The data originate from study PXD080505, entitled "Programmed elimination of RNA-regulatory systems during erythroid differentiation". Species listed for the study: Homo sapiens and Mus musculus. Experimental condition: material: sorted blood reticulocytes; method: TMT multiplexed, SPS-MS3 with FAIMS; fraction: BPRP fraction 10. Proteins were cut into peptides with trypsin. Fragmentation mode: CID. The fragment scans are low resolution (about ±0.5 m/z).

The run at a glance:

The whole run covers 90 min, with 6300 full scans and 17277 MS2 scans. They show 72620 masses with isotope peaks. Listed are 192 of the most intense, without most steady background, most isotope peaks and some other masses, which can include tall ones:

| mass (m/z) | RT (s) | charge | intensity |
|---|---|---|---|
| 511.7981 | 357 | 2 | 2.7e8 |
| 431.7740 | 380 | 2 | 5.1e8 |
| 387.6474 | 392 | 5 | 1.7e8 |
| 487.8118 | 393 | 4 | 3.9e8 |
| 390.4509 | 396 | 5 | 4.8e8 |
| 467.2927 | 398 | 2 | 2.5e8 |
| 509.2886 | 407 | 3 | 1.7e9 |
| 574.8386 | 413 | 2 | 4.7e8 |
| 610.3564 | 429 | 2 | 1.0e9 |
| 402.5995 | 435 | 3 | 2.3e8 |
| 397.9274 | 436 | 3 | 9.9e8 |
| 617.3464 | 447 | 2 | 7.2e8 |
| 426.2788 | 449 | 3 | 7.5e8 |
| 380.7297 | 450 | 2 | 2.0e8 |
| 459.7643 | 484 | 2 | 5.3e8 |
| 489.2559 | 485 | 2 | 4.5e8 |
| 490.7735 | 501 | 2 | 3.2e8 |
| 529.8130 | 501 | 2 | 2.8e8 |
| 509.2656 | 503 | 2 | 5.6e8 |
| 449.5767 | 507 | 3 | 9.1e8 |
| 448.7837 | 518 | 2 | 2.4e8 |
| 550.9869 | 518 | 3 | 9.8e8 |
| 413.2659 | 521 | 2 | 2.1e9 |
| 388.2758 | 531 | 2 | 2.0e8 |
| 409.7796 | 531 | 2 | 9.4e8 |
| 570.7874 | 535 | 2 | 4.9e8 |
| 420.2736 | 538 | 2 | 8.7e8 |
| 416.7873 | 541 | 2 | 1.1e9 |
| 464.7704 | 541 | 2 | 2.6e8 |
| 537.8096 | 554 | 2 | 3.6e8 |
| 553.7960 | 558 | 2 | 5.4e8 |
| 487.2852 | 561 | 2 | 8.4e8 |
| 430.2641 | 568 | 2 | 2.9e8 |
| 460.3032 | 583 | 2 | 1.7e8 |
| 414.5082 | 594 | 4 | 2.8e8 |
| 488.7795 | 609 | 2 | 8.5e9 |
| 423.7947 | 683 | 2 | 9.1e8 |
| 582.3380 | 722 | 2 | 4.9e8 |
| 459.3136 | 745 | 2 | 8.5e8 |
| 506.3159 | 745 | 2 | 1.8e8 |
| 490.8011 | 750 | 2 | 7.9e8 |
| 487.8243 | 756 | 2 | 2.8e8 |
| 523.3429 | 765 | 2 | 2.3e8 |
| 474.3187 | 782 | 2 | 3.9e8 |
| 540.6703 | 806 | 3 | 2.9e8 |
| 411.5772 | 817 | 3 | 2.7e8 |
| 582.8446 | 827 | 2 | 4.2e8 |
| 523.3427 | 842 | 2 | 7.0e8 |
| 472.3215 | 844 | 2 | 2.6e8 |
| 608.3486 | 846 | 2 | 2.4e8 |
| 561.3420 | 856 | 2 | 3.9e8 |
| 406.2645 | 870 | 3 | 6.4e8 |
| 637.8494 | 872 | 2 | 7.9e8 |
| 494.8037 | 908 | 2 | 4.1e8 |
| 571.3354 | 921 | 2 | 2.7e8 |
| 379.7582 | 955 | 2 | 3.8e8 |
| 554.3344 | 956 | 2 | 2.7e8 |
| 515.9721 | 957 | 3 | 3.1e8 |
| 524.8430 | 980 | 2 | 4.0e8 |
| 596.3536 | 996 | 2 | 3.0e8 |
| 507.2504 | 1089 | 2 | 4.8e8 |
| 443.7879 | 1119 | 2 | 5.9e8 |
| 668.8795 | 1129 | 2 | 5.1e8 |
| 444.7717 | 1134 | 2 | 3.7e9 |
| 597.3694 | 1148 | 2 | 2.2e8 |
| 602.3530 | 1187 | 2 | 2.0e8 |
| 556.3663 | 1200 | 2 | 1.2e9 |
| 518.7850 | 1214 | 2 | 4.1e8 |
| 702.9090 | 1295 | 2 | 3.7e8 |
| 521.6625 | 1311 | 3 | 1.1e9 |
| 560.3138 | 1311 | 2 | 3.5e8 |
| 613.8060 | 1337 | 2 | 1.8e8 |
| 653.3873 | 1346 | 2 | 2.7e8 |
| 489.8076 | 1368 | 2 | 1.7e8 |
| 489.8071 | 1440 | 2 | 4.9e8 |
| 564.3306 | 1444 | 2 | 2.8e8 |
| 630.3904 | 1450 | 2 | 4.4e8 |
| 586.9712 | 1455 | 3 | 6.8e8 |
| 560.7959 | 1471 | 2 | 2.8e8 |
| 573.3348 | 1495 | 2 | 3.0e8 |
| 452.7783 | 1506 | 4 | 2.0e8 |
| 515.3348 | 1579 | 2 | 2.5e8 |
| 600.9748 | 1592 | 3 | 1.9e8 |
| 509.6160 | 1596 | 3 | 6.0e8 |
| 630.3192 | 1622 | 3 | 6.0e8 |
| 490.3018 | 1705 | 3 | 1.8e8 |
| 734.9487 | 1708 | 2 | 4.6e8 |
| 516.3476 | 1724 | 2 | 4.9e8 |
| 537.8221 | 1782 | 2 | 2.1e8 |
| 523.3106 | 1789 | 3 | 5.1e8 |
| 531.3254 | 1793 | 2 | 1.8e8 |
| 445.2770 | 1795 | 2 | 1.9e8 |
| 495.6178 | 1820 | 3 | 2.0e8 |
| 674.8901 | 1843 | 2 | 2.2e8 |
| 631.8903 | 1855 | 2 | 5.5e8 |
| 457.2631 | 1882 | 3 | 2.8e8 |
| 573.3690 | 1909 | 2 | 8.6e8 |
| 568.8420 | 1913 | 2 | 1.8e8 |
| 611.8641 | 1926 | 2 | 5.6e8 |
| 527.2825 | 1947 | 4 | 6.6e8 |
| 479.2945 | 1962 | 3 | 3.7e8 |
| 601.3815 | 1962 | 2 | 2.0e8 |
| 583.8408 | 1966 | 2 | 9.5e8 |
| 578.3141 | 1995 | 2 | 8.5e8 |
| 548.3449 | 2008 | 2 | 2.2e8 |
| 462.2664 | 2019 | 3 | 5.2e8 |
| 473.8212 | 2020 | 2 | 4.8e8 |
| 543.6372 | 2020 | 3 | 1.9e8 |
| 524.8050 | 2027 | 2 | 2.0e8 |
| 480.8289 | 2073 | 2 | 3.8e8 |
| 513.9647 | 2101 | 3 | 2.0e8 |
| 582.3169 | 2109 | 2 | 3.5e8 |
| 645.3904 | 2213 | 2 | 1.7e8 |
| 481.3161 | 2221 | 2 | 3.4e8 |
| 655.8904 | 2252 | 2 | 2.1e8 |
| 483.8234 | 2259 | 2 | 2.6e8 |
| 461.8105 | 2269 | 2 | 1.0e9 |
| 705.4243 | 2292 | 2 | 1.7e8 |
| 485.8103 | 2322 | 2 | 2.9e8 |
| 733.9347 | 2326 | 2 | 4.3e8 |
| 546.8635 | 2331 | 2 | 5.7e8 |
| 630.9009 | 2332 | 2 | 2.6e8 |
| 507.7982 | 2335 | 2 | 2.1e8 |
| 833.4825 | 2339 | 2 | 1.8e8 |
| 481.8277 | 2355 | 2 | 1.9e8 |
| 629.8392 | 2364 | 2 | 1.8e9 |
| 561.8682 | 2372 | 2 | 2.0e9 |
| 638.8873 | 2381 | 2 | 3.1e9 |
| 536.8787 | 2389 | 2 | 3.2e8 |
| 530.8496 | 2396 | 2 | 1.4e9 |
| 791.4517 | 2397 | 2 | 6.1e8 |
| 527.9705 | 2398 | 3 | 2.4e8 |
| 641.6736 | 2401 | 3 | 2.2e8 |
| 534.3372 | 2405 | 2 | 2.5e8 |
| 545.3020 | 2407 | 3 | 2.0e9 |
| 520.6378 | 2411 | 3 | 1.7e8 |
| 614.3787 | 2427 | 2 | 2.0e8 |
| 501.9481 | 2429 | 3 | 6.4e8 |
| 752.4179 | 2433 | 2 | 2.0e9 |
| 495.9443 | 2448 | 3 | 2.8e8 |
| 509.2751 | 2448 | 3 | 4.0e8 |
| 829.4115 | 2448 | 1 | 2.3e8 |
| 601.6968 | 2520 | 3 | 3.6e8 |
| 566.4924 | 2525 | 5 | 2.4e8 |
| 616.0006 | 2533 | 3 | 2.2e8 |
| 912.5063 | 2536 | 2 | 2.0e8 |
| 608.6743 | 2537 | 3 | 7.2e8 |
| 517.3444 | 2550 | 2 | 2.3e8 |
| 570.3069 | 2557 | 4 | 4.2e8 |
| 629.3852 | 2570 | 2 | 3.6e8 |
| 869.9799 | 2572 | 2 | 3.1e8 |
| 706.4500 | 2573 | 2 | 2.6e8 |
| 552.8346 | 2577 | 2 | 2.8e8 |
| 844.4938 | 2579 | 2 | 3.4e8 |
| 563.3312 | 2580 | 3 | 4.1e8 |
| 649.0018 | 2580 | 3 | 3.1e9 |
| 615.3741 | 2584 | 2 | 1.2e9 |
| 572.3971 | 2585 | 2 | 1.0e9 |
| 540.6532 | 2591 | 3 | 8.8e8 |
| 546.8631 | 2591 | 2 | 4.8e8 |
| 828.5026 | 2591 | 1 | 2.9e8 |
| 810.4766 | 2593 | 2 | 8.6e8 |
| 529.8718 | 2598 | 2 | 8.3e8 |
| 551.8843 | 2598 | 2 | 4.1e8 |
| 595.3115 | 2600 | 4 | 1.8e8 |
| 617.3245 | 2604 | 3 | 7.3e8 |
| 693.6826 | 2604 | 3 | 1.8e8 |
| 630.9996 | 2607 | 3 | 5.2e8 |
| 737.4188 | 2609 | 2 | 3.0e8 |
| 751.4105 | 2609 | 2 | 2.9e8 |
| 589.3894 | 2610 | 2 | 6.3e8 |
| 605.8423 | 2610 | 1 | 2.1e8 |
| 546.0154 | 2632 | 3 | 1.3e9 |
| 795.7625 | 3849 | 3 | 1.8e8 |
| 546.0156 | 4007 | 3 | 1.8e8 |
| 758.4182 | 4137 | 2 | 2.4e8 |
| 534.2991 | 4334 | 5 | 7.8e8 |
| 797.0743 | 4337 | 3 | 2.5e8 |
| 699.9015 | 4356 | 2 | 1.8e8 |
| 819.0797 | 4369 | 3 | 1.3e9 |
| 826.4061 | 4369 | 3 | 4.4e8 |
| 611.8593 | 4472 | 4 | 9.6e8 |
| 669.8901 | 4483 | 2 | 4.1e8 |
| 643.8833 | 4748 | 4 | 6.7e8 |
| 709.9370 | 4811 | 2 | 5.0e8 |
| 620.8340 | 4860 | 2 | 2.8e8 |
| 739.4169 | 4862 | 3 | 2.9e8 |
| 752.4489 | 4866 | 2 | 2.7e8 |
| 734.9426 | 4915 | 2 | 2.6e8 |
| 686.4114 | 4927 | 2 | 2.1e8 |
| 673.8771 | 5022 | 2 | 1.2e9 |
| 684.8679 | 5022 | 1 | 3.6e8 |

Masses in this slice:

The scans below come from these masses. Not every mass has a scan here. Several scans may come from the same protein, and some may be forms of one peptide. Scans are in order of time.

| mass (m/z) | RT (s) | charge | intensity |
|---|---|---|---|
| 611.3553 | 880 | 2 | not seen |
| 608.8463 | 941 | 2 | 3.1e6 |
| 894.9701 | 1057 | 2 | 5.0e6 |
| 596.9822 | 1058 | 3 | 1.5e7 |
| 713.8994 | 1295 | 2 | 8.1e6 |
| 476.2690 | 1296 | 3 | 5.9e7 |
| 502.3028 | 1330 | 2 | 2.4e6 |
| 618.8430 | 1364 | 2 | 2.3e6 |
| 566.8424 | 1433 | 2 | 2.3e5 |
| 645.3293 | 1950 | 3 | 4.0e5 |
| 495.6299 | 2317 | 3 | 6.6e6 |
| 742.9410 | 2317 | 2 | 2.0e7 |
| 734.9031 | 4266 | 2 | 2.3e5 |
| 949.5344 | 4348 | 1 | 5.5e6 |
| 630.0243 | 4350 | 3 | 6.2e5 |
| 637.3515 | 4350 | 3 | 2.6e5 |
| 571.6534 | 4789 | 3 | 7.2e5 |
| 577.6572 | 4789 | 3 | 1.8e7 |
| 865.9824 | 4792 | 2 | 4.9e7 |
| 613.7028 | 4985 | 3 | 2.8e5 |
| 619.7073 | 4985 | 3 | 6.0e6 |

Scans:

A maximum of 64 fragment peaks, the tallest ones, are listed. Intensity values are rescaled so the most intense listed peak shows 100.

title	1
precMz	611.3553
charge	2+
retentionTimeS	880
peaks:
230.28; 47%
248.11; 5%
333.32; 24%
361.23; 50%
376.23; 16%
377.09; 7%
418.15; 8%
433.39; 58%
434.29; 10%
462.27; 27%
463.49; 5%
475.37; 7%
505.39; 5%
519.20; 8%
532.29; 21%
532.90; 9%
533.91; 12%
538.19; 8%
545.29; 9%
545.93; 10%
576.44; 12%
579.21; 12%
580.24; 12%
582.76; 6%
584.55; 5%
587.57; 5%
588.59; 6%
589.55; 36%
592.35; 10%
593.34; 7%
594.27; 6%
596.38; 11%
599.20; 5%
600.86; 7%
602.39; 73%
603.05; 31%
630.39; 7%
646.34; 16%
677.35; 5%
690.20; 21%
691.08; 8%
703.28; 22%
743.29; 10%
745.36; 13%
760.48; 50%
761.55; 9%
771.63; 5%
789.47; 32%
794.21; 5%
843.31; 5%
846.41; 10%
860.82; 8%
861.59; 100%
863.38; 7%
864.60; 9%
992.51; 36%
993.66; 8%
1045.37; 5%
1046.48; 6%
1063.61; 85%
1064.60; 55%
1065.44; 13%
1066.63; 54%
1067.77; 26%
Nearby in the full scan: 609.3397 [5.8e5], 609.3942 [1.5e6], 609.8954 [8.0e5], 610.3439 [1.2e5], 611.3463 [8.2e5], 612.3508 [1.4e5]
Marked peaks:
333.32,a1
361.23,b1
376.23,y1
433.39,y2
462.27,b2
519.20,b3
532.29,y3
576.44,b4
602.39,p-H2O^2+
646.34,y4
690.20,b5
691.08,b5 M+1
703.28,y5
760.48,y6
761.55,y6 M+1
789.47,b6
846.41,b7
861.59,y7
Sequence: [+229.1629]-MTGGNVGK[+229.1629] [secure, 99%]
Source protein: Prostaglandin reductase 2 (Ptgr2, Q8VDQ1)

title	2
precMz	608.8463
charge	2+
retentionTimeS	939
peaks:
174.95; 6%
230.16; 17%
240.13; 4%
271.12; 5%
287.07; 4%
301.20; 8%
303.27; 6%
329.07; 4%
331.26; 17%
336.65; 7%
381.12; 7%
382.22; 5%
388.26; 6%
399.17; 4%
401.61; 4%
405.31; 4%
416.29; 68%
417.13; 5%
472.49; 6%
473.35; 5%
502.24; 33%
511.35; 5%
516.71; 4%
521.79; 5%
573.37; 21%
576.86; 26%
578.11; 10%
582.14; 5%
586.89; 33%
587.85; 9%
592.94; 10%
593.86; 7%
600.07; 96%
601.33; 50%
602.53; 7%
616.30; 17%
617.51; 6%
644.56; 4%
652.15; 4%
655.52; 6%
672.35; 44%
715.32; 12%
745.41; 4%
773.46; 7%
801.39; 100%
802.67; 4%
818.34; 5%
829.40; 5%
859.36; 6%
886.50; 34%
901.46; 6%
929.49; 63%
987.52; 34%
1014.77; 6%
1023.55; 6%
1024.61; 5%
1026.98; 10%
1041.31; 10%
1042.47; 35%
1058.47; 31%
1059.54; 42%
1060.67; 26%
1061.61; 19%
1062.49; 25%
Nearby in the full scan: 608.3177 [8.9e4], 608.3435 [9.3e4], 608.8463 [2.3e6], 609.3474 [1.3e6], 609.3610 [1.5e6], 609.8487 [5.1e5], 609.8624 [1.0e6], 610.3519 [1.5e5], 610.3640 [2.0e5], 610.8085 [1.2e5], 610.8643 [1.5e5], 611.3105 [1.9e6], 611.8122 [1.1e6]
Marked peaks:
174.95,y1
271.12,y2-NH3
303.27,a1
331.26,b1
388.26,b2
399.17,y3-NH3
416.29,y3
417.13,y3 M+1
502.24,b3
573.37,a4
600.07,p-H2O^2+
601.33,b4
616.30,y5
672.35,b5
715.32,y6
773.46,a6
801.39,b6
829.40,y7
886.50,y8
901.46,a7
929.49,b7
1042.47,b8
Sequence: [+229.1629]-TGNVAEQLR [secure, 99%]
Source protein: Prostaglandin reductase 2 (Ptgr2, Q8VDQ1)

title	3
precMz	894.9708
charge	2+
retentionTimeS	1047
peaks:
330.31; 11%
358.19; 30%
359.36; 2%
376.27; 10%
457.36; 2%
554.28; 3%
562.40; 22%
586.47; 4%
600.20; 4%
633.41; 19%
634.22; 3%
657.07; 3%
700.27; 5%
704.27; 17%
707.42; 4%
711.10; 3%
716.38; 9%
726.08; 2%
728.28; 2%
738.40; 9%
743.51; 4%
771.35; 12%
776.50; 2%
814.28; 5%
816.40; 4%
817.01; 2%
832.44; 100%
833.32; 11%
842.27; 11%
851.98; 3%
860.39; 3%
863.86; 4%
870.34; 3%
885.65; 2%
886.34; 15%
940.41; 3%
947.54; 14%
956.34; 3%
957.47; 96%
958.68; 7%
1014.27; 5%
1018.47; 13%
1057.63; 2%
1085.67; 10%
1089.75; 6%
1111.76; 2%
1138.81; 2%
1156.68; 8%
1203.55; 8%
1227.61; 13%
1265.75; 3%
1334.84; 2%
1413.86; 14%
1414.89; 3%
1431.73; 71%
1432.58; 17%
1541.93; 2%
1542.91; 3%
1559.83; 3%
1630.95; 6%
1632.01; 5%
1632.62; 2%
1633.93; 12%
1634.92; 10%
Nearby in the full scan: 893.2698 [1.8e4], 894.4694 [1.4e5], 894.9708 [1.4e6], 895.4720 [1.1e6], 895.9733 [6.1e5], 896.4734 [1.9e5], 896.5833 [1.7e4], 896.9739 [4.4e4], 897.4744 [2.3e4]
Marked peaks:
330.31,a1
358.19,b1
376.27,y1
562.40,y3
586.47,b3
633.41,y4
634.22,y4 M+1
700.27,b4
704.27,y5
716.38,y13^2+
743.51,a5
771.35,b5
832.44,y7
833.32,y7 M+1
842.27,b6
940.41,b7-NH3
947.54,y8
957.47,b7
1018.47,y9
1085.67,b9
1089.75,y10
1156.68,b10
1203.55,y11
1227.61,b11
1334.84,y12
1413.86,b13 or y13-H2O
1431.73,y13
1432.58,y13 M+1
Sequence: [+229.1629]-QPMNAADGAAAGEK[+229.1629] [secure, 99%]
Source protein: Amino acid transporter heavy chain SLC3A2 (Slc3a2, P10852)

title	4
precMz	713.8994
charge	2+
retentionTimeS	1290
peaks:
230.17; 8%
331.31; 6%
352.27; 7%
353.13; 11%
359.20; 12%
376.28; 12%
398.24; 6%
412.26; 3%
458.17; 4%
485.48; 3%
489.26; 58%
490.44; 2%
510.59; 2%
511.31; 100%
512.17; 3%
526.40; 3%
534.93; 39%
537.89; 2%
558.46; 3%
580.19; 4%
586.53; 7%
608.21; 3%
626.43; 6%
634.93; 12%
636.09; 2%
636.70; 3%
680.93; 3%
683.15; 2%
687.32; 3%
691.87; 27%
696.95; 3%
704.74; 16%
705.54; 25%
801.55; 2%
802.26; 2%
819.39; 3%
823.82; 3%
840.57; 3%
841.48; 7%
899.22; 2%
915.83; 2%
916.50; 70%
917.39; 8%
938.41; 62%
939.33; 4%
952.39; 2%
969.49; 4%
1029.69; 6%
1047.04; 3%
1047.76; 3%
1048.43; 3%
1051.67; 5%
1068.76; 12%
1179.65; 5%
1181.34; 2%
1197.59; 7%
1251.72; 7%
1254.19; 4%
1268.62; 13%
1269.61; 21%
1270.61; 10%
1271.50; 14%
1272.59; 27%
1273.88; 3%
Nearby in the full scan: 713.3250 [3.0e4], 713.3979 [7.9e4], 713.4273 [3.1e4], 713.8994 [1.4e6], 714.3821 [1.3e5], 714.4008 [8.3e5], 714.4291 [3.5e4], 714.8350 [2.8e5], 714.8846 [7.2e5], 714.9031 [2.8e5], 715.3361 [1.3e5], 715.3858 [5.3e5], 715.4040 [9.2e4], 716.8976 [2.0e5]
Marked peaks:
331.31,a1
359.20,b1
376.28,y1
458.17,b2
489.26,y2
490.44,y2 M+1
534.93,y7^2+
558.46,a3
626.43,y3
687.32,b4
704.74,p-H2O^2+
801.55,b5
841.48,y5
938.41,b6
939.33,b6 M+1
969.49,y6
1068.76,y7
Sequence: [+229.1629]-EVQTNDLK[+229.1629] and a sodium ion in place of a proton (+21.982 Da), position not fixed by the fragments [probable, 90%]
Source protein: Small ribosomal subunit protein eS1 (Rps3a, P97351)

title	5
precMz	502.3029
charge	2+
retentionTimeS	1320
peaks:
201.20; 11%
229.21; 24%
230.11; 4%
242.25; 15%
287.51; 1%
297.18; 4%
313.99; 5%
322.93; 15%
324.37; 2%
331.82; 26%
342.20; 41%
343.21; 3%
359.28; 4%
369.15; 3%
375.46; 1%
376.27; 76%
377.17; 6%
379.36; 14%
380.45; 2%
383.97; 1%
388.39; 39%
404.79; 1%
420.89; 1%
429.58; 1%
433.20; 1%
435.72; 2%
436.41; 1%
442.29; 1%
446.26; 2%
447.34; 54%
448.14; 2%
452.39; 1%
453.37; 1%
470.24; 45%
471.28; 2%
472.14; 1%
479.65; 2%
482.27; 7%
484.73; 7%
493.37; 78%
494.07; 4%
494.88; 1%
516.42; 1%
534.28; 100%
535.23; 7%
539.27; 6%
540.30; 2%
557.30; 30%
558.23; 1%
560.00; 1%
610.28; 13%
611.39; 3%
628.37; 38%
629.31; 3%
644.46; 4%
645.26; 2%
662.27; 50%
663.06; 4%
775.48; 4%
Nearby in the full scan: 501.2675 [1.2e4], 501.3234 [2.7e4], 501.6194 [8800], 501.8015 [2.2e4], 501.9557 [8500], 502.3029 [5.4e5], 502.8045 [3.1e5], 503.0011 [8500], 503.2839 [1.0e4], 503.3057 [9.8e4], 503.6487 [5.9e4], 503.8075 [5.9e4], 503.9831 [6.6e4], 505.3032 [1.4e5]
Marked peaks:
201.20,a2
229.21,b2
322.93,y4-H2O^2+
331.82,y4^2+
342.20,b3
359.28,y1-NH3
376.27,y1
377.17,y1 M+1
379.36,y5-H2O^2+
388.39,y5^2+
447.34,y2
448.14,y2 M+1
470.24,b4
471.28,b4 M+1
493.37,p-H2O^2+
534.28,y3
535.23,y3 M+1
539.27,b5-H2O
557.30,b5
558.23,b5 M+1
610.28,b6-H2O
628.37,b6
629.31,b6 M+1
644.46,y4-H2O
662.27,y4
775.48,y5
Sequence: DLLQSAK[+229.1629] [secure, 99%]
Source protein: Amino acid transporter heavy chain SLC3A2 (Slc3a2, P10852)

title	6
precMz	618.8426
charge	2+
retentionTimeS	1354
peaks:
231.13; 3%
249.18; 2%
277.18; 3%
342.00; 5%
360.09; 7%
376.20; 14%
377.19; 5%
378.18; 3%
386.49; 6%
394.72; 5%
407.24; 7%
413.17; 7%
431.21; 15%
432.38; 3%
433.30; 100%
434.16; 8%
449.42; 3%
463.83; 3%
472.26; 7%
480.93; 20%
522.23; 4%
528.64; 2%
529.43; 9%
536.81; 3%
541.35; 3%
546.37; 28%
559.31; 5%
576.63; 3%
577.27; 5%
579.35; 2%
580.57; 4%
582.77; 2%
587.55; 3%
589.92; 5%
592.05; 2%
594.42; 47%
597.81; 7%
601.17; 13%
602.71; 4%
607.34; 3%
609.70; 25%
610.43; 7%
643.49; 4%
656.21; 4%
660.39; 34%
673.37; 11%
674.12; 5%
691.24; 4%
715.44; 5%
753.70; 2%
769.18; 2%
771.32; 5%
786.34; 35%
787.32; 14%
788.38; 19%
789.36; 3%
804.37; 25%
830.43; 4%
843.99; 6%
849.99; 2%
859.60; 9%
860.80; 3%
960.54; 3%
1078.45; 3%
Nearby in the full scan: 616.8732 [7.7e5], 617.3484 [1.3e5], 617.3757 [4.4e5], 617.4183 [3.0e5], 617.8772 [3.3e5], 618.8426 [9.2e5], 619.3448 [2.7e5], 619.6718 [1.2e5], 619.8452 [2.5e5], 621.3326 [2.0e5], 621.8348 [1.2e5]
Marked peaks:
249.18,a2
277.18,b2
360.09,b3-H2O
376.20,y1
378.18,b3
394.72,y5^2+
431.21,b4-H2O
432.38,b4-H2O M+1
433.30,y2
434.16,y2 M+1
480.93,y7^2+
529.43,y3-NH3
546.37,y3
559.31,b5-H2O
577.27,b5
609.70,p-H2O^2+
660.39,y4
673.37,b6-H2O
691.24,b6
786.34,b7-H2O
788.38,y5
789.36,y5 M+1
804.37,b7
859.60,y6
860.80,y6 M+1
960.54,y7
Sequence: EFTAQNLGK[+229.1629] [secure, 99%]
Source protein: Eukaryotic translation initiation factor 3 subunit H (Eif3h, Q91WK2)

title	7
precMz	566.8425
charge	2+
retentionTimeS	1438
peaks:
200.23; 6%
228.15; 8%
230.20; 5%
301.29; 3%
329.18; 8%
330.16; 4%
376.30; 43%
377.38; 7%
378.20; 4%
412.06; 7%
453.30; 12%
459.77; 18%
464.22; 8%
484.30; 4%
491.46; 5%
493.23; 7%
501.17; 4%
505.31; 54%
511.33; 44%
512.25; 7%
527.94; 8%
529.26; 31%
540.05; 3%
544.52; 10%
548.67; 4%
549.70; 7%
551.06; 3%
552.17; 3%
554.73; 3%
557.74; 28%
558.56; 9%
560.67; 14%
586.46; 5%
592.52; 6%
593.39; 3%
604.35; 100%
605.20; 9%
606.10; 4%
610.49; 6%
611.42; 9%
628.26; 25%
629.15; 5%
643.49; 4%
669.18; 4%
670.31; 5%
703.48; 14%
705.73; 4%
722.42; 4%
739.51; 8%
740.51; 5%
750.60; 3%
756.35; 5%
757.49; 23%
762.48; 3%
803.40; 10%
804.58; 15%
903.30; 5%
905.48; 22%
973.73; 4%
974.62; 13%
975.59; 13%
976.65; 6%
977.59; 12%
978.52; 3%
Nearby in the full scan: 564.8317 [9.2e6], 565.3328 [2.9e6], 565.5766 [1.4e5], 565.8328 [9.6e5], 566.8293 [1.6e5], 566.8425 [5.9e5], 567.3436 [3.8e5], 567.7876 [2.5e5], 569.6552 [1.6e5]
Marked peaks:
200.23,a2
228.15,b2
301.29,a3
329.18,b3
376.30,y1
377.38,y1 M+1
453.30,y6^2+
505.31,y2
511.33,b5-H2O
529.26,b5
557.74,p-H2O^2+
586.46,y3-H2O
604.35,y3
605.20,y3 M+1
611.42,b6-NH3
628.26,b6
629.15,b6 M+1
703.48,y4
757.49,b7
804.58,y5
905.48,y6
Sequence: NITTVVEK[+229.1629] [secure, 99%]
Source protein: Exocyst complex component 6 (Exoc6, Q8R313)

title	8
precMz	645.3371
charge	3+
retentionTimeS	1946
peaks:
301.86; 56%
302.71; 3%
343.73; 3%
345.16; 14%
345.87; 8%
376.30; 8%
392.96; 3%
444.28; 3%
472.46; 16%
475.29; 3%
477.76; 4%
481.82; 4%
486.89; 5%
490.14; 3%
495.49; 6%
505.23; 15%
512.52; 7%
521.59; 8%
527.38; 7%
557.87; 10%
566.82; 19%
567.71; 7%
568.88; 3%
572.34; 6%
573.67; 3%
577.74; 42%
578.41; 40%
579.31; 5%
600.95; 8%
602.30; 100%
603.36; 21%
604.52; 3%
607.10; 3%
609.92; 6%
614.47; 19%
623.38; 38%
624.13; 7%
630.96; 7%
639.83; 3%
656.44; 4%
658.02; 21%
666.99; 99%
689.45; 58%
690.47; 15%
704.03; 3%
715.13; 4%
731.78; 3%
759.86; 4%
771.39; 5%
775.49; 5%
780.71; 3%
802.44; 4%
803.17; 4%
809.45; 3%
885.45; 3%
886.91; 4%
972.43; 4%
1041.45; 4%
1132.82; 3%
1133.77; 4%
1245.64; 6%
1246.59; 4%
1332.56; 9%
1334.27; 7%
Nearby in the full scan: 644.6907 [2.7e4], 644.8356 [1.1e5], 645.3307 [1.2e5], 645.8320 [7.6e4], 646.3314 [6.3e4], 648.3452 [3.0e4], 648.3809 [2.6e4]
Marked peaks:
301.86,y3^2+
345.16,y4^2+
376.30,y1
444.28,a2
472.46,b2
481.82,y6^2+
486.89,b8^2+
505.23,y2
557.87,b9-H2O^2+
566.82,b9^2+
602.30,y3
603.36,y3 M+1
614.47,b10-H2O^2+
623.38,b10^2+
639.83,y10^2+
656.44,b4
658.02,b11-H2O^2+
666.99,b11^2+
689.45,y4
690.47,y4 M+1
731.78,y12^2+
771.39,b5
802.44,y5
885.45,b7
972.43,b8
1245.64,b10
1246.59,b10 M+1
1332.56,b11
Sequence: [+229.1629]-LEPSDGGSC[+57.0215]ISPEK[+229.1629] [secure, 99%]
Source protein: MKIAA0297 protein (Tecpr2, Q6ZQE1)

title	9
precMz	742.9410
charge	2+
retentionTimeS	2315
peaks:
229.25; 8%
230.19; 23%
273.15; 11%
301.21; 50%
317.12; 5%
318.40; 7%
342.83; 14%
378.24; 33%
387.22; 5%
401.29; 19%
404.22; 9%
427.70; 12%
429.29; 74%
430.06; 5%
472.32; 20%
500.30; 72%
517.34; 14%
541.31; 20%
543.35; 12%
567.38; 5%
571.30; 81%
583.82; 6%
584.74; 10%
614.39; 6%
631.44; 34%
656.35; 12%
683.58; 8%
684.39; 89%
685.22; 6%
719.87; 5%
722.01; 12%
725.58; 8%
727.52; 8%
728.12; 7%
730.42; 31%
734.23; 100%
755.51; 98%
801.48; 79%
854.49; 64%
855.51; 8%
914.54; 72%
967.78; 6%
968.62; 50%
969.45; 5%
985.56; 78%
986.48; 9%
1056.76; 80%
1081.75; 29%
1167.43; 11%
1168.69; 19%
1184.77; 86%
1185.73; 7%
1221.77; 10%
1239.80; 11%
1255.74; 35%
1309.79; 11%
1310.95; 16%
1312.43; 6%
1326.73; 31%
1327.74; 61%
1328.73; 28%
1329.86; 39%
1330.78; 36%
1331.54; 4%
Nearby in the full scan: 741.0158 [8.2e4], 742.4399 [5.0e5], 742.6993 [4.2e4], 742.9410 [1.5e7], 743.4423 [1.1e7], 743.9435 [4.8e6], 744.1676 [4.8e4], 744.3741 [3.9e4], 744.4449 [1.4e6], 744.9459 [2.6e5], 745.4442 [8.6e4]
Marked peaks:
273.15,a1
301.21,b1
317.12,y3
387.22,y4-NH3
401.29,a2
404.22,y4
429.29,b2
472.32,a3
500.30,b3
517.34,y5
543.35,a4
571.30,b4
583.82,y12-H2O^2+
614.39,y6-NH3
631.44,y6
656.35,a5
684.39,b5
685.22,b5 M+1
727.52,a6
730.42,y7
734.23,p-H2O^2+
755.51,b6
801.48,y8
854.49,b7
855.51,b7 M+1
914.54,y9
968.62,b8
969.45,b8 M+1
985.56,y10
986.48,y10 M+1
1056.76,y11
1081.75,b9
1168.69,b10
1184.77,y12
1185.73,y12 M+1
1221.77,b11-H2O
1239.80,b11
Sequence: [+229.1629]-AQAALAVNISAAR [secure, 99%]
Source protein: T-complex protein 1 subunit zeta (Cct6a, P80317)

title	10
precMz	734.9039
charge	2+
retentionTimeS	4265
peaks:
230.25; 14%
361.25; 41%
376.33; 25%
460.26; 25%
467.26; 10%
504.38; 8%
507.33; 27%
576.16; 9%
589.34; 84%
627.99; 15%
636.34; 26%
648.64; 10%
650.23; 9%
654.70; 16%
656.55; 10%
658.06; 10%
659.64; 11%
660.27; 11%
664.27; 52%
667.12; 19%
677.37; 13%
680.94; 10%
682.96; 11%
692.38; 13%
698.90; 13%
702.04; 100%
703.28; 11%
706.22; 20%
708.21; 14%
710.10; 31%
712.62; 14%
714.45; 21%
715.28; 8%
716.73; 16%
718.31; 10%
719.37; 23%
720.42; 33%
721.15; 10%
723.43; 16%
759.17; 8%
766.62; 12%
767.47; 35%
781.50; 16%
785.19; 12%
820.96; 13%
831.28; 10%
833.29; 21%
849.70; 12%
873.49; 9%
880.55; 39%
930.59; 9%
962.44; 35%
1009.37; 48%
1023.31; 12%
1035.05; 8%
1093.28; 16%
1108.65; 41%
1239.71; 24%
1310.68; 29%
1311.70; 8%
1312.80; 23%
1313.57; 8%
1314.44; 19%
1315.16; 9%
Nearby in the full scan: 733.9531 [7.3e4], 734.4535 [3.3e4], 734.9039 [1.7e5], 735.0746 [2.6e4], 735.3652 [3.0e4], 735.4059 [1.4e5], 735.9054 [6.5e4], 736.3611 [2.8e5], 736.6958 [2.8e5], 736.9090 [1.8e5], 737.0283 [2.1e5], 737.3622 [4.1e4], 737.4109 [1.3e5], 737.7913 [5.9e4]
Marked peaks:
361.25,b1
376.33,y1
460.26,b2
507.33,y2
589.34,b3
636.34,y3
767.47,y4
880.55,y5
962.44,b6
1009.37,y6
1108.65,y7
Sequence: [+229.1629]-MVEIMEMK[+229.1629] [secure, 99%]
Source protein: T-complex protein 1 subunit zeta (Cct6a, P80317) (or a close relative)

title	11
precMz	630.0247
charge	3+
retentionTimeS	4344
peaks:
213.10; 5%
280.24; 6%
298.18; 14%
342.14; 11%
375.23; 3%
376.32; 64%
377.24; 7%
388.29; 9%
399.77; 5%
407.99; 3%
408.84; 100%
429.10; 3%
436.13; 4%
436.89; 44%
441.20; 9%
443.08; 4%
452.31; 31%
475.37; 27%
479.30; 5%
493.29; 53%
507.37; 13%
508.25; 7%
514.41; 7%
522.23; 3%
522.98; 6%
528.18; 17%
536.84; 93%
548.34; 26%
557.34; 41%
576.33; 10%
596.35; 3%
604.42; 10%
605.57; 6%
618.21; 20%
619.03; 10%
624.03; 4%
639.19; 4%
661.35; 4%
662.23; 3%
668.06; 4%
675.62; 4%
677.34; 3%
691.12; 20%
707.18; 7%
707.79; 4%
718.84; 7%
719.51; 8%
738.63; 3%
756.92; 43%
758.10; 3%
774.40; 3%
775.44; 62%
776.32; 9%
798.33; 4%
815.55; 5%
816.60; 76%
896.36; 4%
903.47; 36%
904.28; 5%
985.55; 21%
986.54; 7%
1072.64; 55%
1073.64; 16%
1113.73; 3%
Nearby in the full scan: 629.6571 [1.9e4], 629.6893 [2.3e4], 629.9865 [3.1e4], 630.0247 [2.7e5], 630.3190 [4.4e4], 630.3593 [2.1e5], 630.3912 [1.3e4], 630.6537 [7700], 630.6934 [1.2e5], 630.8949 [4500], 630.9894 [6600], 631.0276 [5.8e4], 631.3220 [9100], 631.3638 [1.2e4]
Marked peaks:
376.32,y1
377.24,y1 M+1
388.29,b5^2+
408.84,y5^2+
436.89,b6^2+
452.31,y6^2+
475.37,y2
493.29,b7^2+
536.84,b8^2+
548.34,b3
557.34,y8^2+
576.33,b9-H2O^2+
604.42,y3
661.35,b4
756.92,b12^2+
775.44,b5
776.32,b5 M+1
816.60,y5
903.47,y6
904.28,y6 M+1
985.55,b7
986.54,b7 M+1
1072.64,b8
1073.64,b8 M+1
1113.73,y8
Sequence: [+229.1629]-GFNLNPLSPDEVK[+229.1629] [secure, 99%]
Source protein: p53 and DNA damage-regulated protein 1 (Pdrg1, P59048)

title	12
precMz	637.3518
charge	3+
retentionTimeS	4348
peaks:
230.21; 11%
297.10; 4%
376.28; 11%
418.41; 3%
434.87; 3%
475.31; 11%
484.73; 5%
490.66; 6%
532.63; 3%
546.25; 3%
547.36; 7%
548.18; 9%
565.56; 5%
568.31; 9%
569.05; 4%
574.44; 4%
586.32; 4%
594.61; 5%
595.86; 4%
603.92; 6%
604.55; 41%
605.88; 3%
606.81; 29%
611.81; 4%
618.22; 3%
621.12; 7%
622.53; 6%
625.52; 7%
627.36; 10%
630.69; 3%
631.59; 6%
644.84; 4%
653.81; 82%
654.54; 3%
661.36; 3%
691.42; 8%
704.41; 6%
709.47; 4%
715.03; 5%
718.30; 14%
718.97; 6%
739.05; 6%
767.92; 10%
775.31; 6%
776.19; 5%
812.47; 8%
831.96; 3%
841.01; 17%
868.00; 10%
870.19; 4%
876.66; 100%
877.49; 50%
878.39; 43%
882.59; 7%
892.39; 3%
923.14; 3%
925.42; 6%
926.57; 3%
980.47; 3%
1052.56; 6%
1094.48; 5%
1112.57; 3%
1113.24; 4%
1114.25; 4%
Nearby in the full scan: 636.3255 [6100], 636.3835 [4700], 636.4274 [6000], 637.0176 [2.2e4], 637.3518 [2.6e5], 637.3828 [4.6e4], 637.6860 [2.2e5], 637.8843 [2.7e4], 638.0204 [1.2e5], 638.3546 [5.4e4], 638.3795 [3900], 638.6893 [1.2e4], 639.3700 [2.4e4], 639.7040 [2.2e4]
Marked peaks: -
Sequence: unknown

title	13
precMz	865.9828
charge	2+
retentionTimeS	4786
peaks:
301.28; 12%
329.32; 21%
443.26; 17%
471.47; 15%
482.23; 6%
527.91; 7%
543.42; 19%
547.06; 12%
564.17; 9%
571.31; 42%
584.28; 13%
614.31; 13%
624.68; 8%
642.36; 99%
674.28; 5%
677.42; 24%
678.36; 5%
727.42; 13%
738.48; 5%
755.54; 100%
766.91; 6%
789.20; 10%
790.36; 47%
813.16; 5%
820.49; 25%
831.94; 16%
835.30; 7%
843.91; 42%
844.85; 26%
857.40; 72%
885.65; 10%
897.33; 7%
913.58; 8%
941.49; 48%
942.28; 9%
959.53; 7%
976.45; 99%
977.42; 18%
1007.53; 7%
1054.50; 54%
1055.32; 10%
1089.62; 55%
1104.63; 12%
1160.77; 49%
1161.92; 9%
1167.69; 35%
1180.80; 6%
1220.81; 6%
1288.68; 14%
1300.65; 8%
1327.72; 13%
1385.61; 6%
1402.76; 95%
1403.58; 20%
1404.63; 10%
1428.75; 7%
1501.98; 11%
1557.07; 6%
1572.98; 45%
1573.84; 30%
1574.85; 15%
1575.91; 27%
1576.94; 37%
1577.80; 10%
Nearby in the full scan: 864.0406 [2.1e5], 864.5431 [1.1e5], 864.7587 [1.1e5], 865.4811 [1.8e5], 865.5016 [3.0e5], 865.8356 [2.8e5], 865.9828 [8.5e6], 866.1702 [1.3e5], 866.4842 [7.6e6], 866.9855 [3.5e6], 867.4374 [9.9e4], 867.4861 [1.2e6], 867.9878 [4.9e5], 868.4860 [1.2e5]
Marked peaks:
301.28,a1
329.32,b1
443.26,b2
543.42,a3
564.17,y5
571.31,b3
614.31,a4
642.36,b4
677.42,y6
678.36,y6 M+1
727.42,a5
738.48,b5-NH3
755.54,b5
790.36,y7
857.40,p-H2O^2+
913.58,a6
941.49,b6
959.53,y8-NH3
976.45,y8
977.42,y8 M+1
1054.50,b7
1055.32,b7 M+1
1089.62,y9
1160.77,y10
1161.92,y10 M+1
1167.69,b8
1288.68,y11
1327.72,b9
1385.61,y12-NH3
1402.76,y12
1403.58,y12 M+1
1428.75,b10
Sequence: [+229.1629]-VNQAIWLLC[+57.0215]TGAR [secure, 99%]
Source protein: Small ribosomal subunit protein uS7 (Rps5, P97461)

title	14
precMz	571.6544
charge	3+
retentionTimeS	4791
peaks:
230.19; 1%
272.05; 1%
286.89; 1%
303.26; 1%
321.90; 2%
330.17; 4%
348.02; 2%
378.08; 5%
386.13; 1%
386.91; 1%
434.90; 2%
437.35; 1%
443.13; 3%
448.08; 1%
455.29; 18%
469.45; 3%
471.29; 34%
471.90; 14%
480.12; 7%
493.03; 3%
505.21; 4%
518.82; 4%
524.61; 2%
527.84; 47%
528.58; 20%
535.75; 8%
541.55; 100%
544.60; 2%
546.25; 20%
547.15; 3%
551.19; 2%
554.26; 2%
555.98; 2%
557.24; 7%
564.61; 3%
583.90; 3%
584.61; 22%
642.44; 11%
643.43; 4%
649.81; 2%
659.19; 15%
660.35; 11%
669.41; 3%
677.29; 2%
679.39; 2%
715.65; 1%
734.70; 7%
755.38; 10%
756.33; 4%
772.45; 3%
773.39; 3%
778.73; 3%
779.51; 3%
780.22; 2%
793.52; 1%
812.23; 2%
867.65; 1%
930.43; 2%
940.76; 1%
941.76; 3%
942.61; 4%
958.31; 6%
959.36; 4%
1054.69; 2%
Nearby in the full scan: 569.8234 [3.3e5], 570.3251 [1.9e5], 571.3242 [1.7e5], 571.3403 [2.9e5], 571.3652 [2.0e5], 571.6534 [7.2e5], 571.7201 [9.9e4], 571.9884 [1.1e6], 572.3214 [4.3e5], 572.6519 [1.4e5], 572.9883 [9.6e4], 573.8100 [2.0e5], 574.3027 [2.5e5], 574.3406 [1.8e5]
Marked peaks: -
Sequence: none found

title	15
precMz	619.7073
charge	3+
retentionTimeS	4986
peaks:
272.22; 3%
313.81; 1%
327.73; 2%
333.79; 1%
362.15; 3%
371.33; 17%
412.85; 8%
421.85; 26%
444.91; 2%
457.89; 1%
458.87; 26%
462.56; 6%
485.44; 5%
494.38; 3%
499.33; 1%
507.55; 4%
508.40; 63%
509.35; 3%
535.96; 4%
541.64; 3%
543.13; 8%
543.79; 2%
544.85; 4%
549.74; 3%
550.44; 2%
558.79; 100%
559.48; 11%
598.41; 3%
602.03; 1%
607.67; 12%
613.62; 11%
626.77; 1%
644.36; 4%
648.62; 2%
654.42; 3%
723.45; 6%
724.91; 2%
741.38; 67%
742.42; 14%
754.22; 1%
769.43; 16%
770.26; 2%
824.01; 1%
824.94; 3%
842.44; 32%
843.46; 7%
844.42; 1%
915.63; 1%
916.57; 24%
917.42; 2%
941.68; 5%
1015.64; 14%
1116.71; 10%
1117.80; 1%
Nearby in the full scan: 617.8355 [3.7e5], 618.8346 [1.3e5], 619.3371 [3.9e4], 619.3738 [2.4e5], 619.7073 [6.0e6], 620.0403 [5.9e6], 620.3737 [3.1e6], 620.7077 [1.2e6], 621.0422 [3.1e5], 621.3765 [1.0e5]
Marked peaks:
272.22,y5^2+
362.15,y7-H2O^2+
371.33,y7^2+
412.85,y8-H2O^2+
421.85,y8^2+
458.87,b6^2+
508.40,b7^2+
535.96,y10-H2O^2+
543.13,y5
544.85,y10^2+
549.74,b8-H2O^2+
558.79,b8^2+
598.41,b9-H2O^2+
607.67,b9^2+
613.62,p-H2O^3+
644.36,y6
654.42,b4
723.45,y7-H2O
741.38,y7
742.42,y7 M+1
769.43,b5
770.26,b5 M+1
842.44,y8
843.46,y8 M+1
916.57,b6
917.42,b6 M+1
1015.64,b7
1116.71,b8
1117.80,b8 M+1
Sequence: [+229.1629]-VLVLDFVTPTPLGTR [secure, 99%]
Source protein: Thioredoxin reductase 1, cytoplasmic (Txnrd1, Q9JMH6)

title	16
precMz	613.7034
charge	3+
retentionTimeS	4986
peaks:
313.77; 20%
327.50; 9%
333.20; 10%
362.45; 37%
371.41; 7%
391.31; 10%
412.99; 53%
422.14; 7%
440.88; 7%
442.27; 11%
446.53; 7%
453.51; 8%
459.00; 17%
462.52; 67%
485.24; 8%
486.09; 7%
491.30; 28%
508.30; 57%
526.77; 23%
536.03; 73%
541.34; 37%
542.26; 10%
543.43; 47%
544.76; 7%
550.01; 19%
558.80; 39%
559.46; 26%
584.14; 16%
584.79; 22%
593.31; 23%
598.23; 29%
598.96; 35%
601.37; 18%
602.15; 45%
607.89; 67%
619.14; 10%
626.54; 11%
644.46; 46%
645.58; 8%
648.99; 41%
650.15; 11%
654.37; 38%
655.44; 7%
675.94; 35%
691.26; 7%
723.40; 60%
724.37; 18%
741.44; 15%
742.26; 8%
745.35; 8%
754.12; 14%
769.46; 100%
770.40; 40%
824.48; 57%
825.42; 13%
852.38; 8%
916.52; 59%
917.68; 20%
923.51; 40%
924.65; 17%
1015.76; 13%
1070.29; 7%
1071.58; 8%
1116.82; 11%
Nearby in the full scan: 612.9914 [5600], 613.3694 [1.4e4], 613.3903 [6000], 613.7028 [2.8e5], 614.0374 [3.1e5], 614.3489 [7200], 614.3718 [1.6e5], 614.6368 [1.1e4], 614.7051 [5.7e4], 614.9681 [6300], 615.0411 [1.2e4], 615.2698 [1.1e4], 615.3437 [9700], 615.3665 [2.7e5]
Marked peaks: -
Sequence: no reliable match

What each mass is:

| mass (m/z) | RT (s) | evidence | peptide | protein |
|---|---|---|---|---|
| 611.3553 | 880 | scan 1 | [+229.1629]-MTGGNVGK[+229.1629] | Ptgr2 |
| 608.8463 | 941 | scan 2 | [+229.1629]-TGNVAEQLR | Ptgr2 |
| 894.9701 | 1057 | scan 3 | [+229.1629]-QPMNAADGAAAGEK[+229.1629] | Slc3a2 |
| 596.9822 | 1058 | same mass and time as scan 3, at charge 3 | [+229.1629]-QPMNAADGAAAGEK[+229.1629] | Slc3a2 |
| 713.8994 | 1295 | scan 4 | [+229.1629]-EVQTNDLK[+229.1629], carrying a sodium ion in place of a proton (+21.982 Da) at an undetermined site | Rps3a |
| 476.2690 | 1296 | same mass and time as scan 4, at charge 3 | [+229.1629]-EVQTNDLK[+229.1629] plus a sodium ion in place of a proton (+21.982 Da), site not determined | Rps3a |
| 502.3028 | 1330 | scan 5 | DLLQSAK[+229.1629] | Slc3a2 |
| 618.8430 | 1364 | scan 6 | EFTAQNLGK[+229.1629] | Eif3h |
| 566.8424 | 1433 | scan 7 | NITTVVEK[+229.1629] | Exoc6 |
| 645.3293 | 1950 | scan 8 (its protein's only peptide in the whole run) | [+229.1629]-LEPSDGGSC[+57.0215]ISPEK[+229.1629] | Tecpr2 (rests on one peptide) |
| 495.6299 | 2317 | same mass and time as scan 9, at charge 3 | [+229.1629]-AQAALAVNISAAR | Cct6a |
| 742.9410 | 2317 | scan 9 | [+229.1629]-AQAALAVNISAAR | Cct6a |
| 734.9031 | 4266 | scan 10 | [+229.1629]-MVEIMEMK[+229.1629] | Cct6a (or a close relative) |
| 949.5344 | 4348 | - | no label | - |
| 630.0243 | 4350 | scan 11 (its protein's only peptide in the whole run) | [+229.1629]-GFNLNPLSPDEVK[+229.1629] | Pdrg1 (rests on one peptide) |
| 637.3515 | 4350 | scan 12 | no label | - |
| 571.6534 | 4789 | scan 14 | no label | - |
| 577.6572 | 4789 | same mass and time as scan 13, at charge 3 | [+229.1629]-VNQAIWLLC[+57.0215]TGAR | Rps5 |
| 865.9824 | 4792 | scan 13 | [+229.1629]-VNQAIWLLC[+57.0215]TGAR | Rps5 |
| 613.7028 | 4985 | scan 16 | no label | - |
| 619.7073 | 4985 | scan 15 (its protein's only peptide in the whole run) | [+229.1629]-VLVLDFVTPTPLGTR | Txnrd1 (rests on one peptide) |

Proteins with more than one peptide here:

- Scans 1 and 2: 2 peptides of Prostaglandin reductase 2 (Ptgr2, Q8VDQ1). These scans cover residues 210-218 and 333-340 of its 351 residues.
- Scans 3 and 5: 2 peptides of Amino acid transporter heavy chain SLC3A2 (Slc3a2, P10852). These scans cover residues 22-35 and 185-191 of its 526 residues.
- Scans 9 and 10: 2 peptides of T-complex protein 1 subunit zeta (Cct6a, P80317). These scans cover residues 16-28 and 190-197 of its 531 residues. 1 of the peptides could also come from a close relative.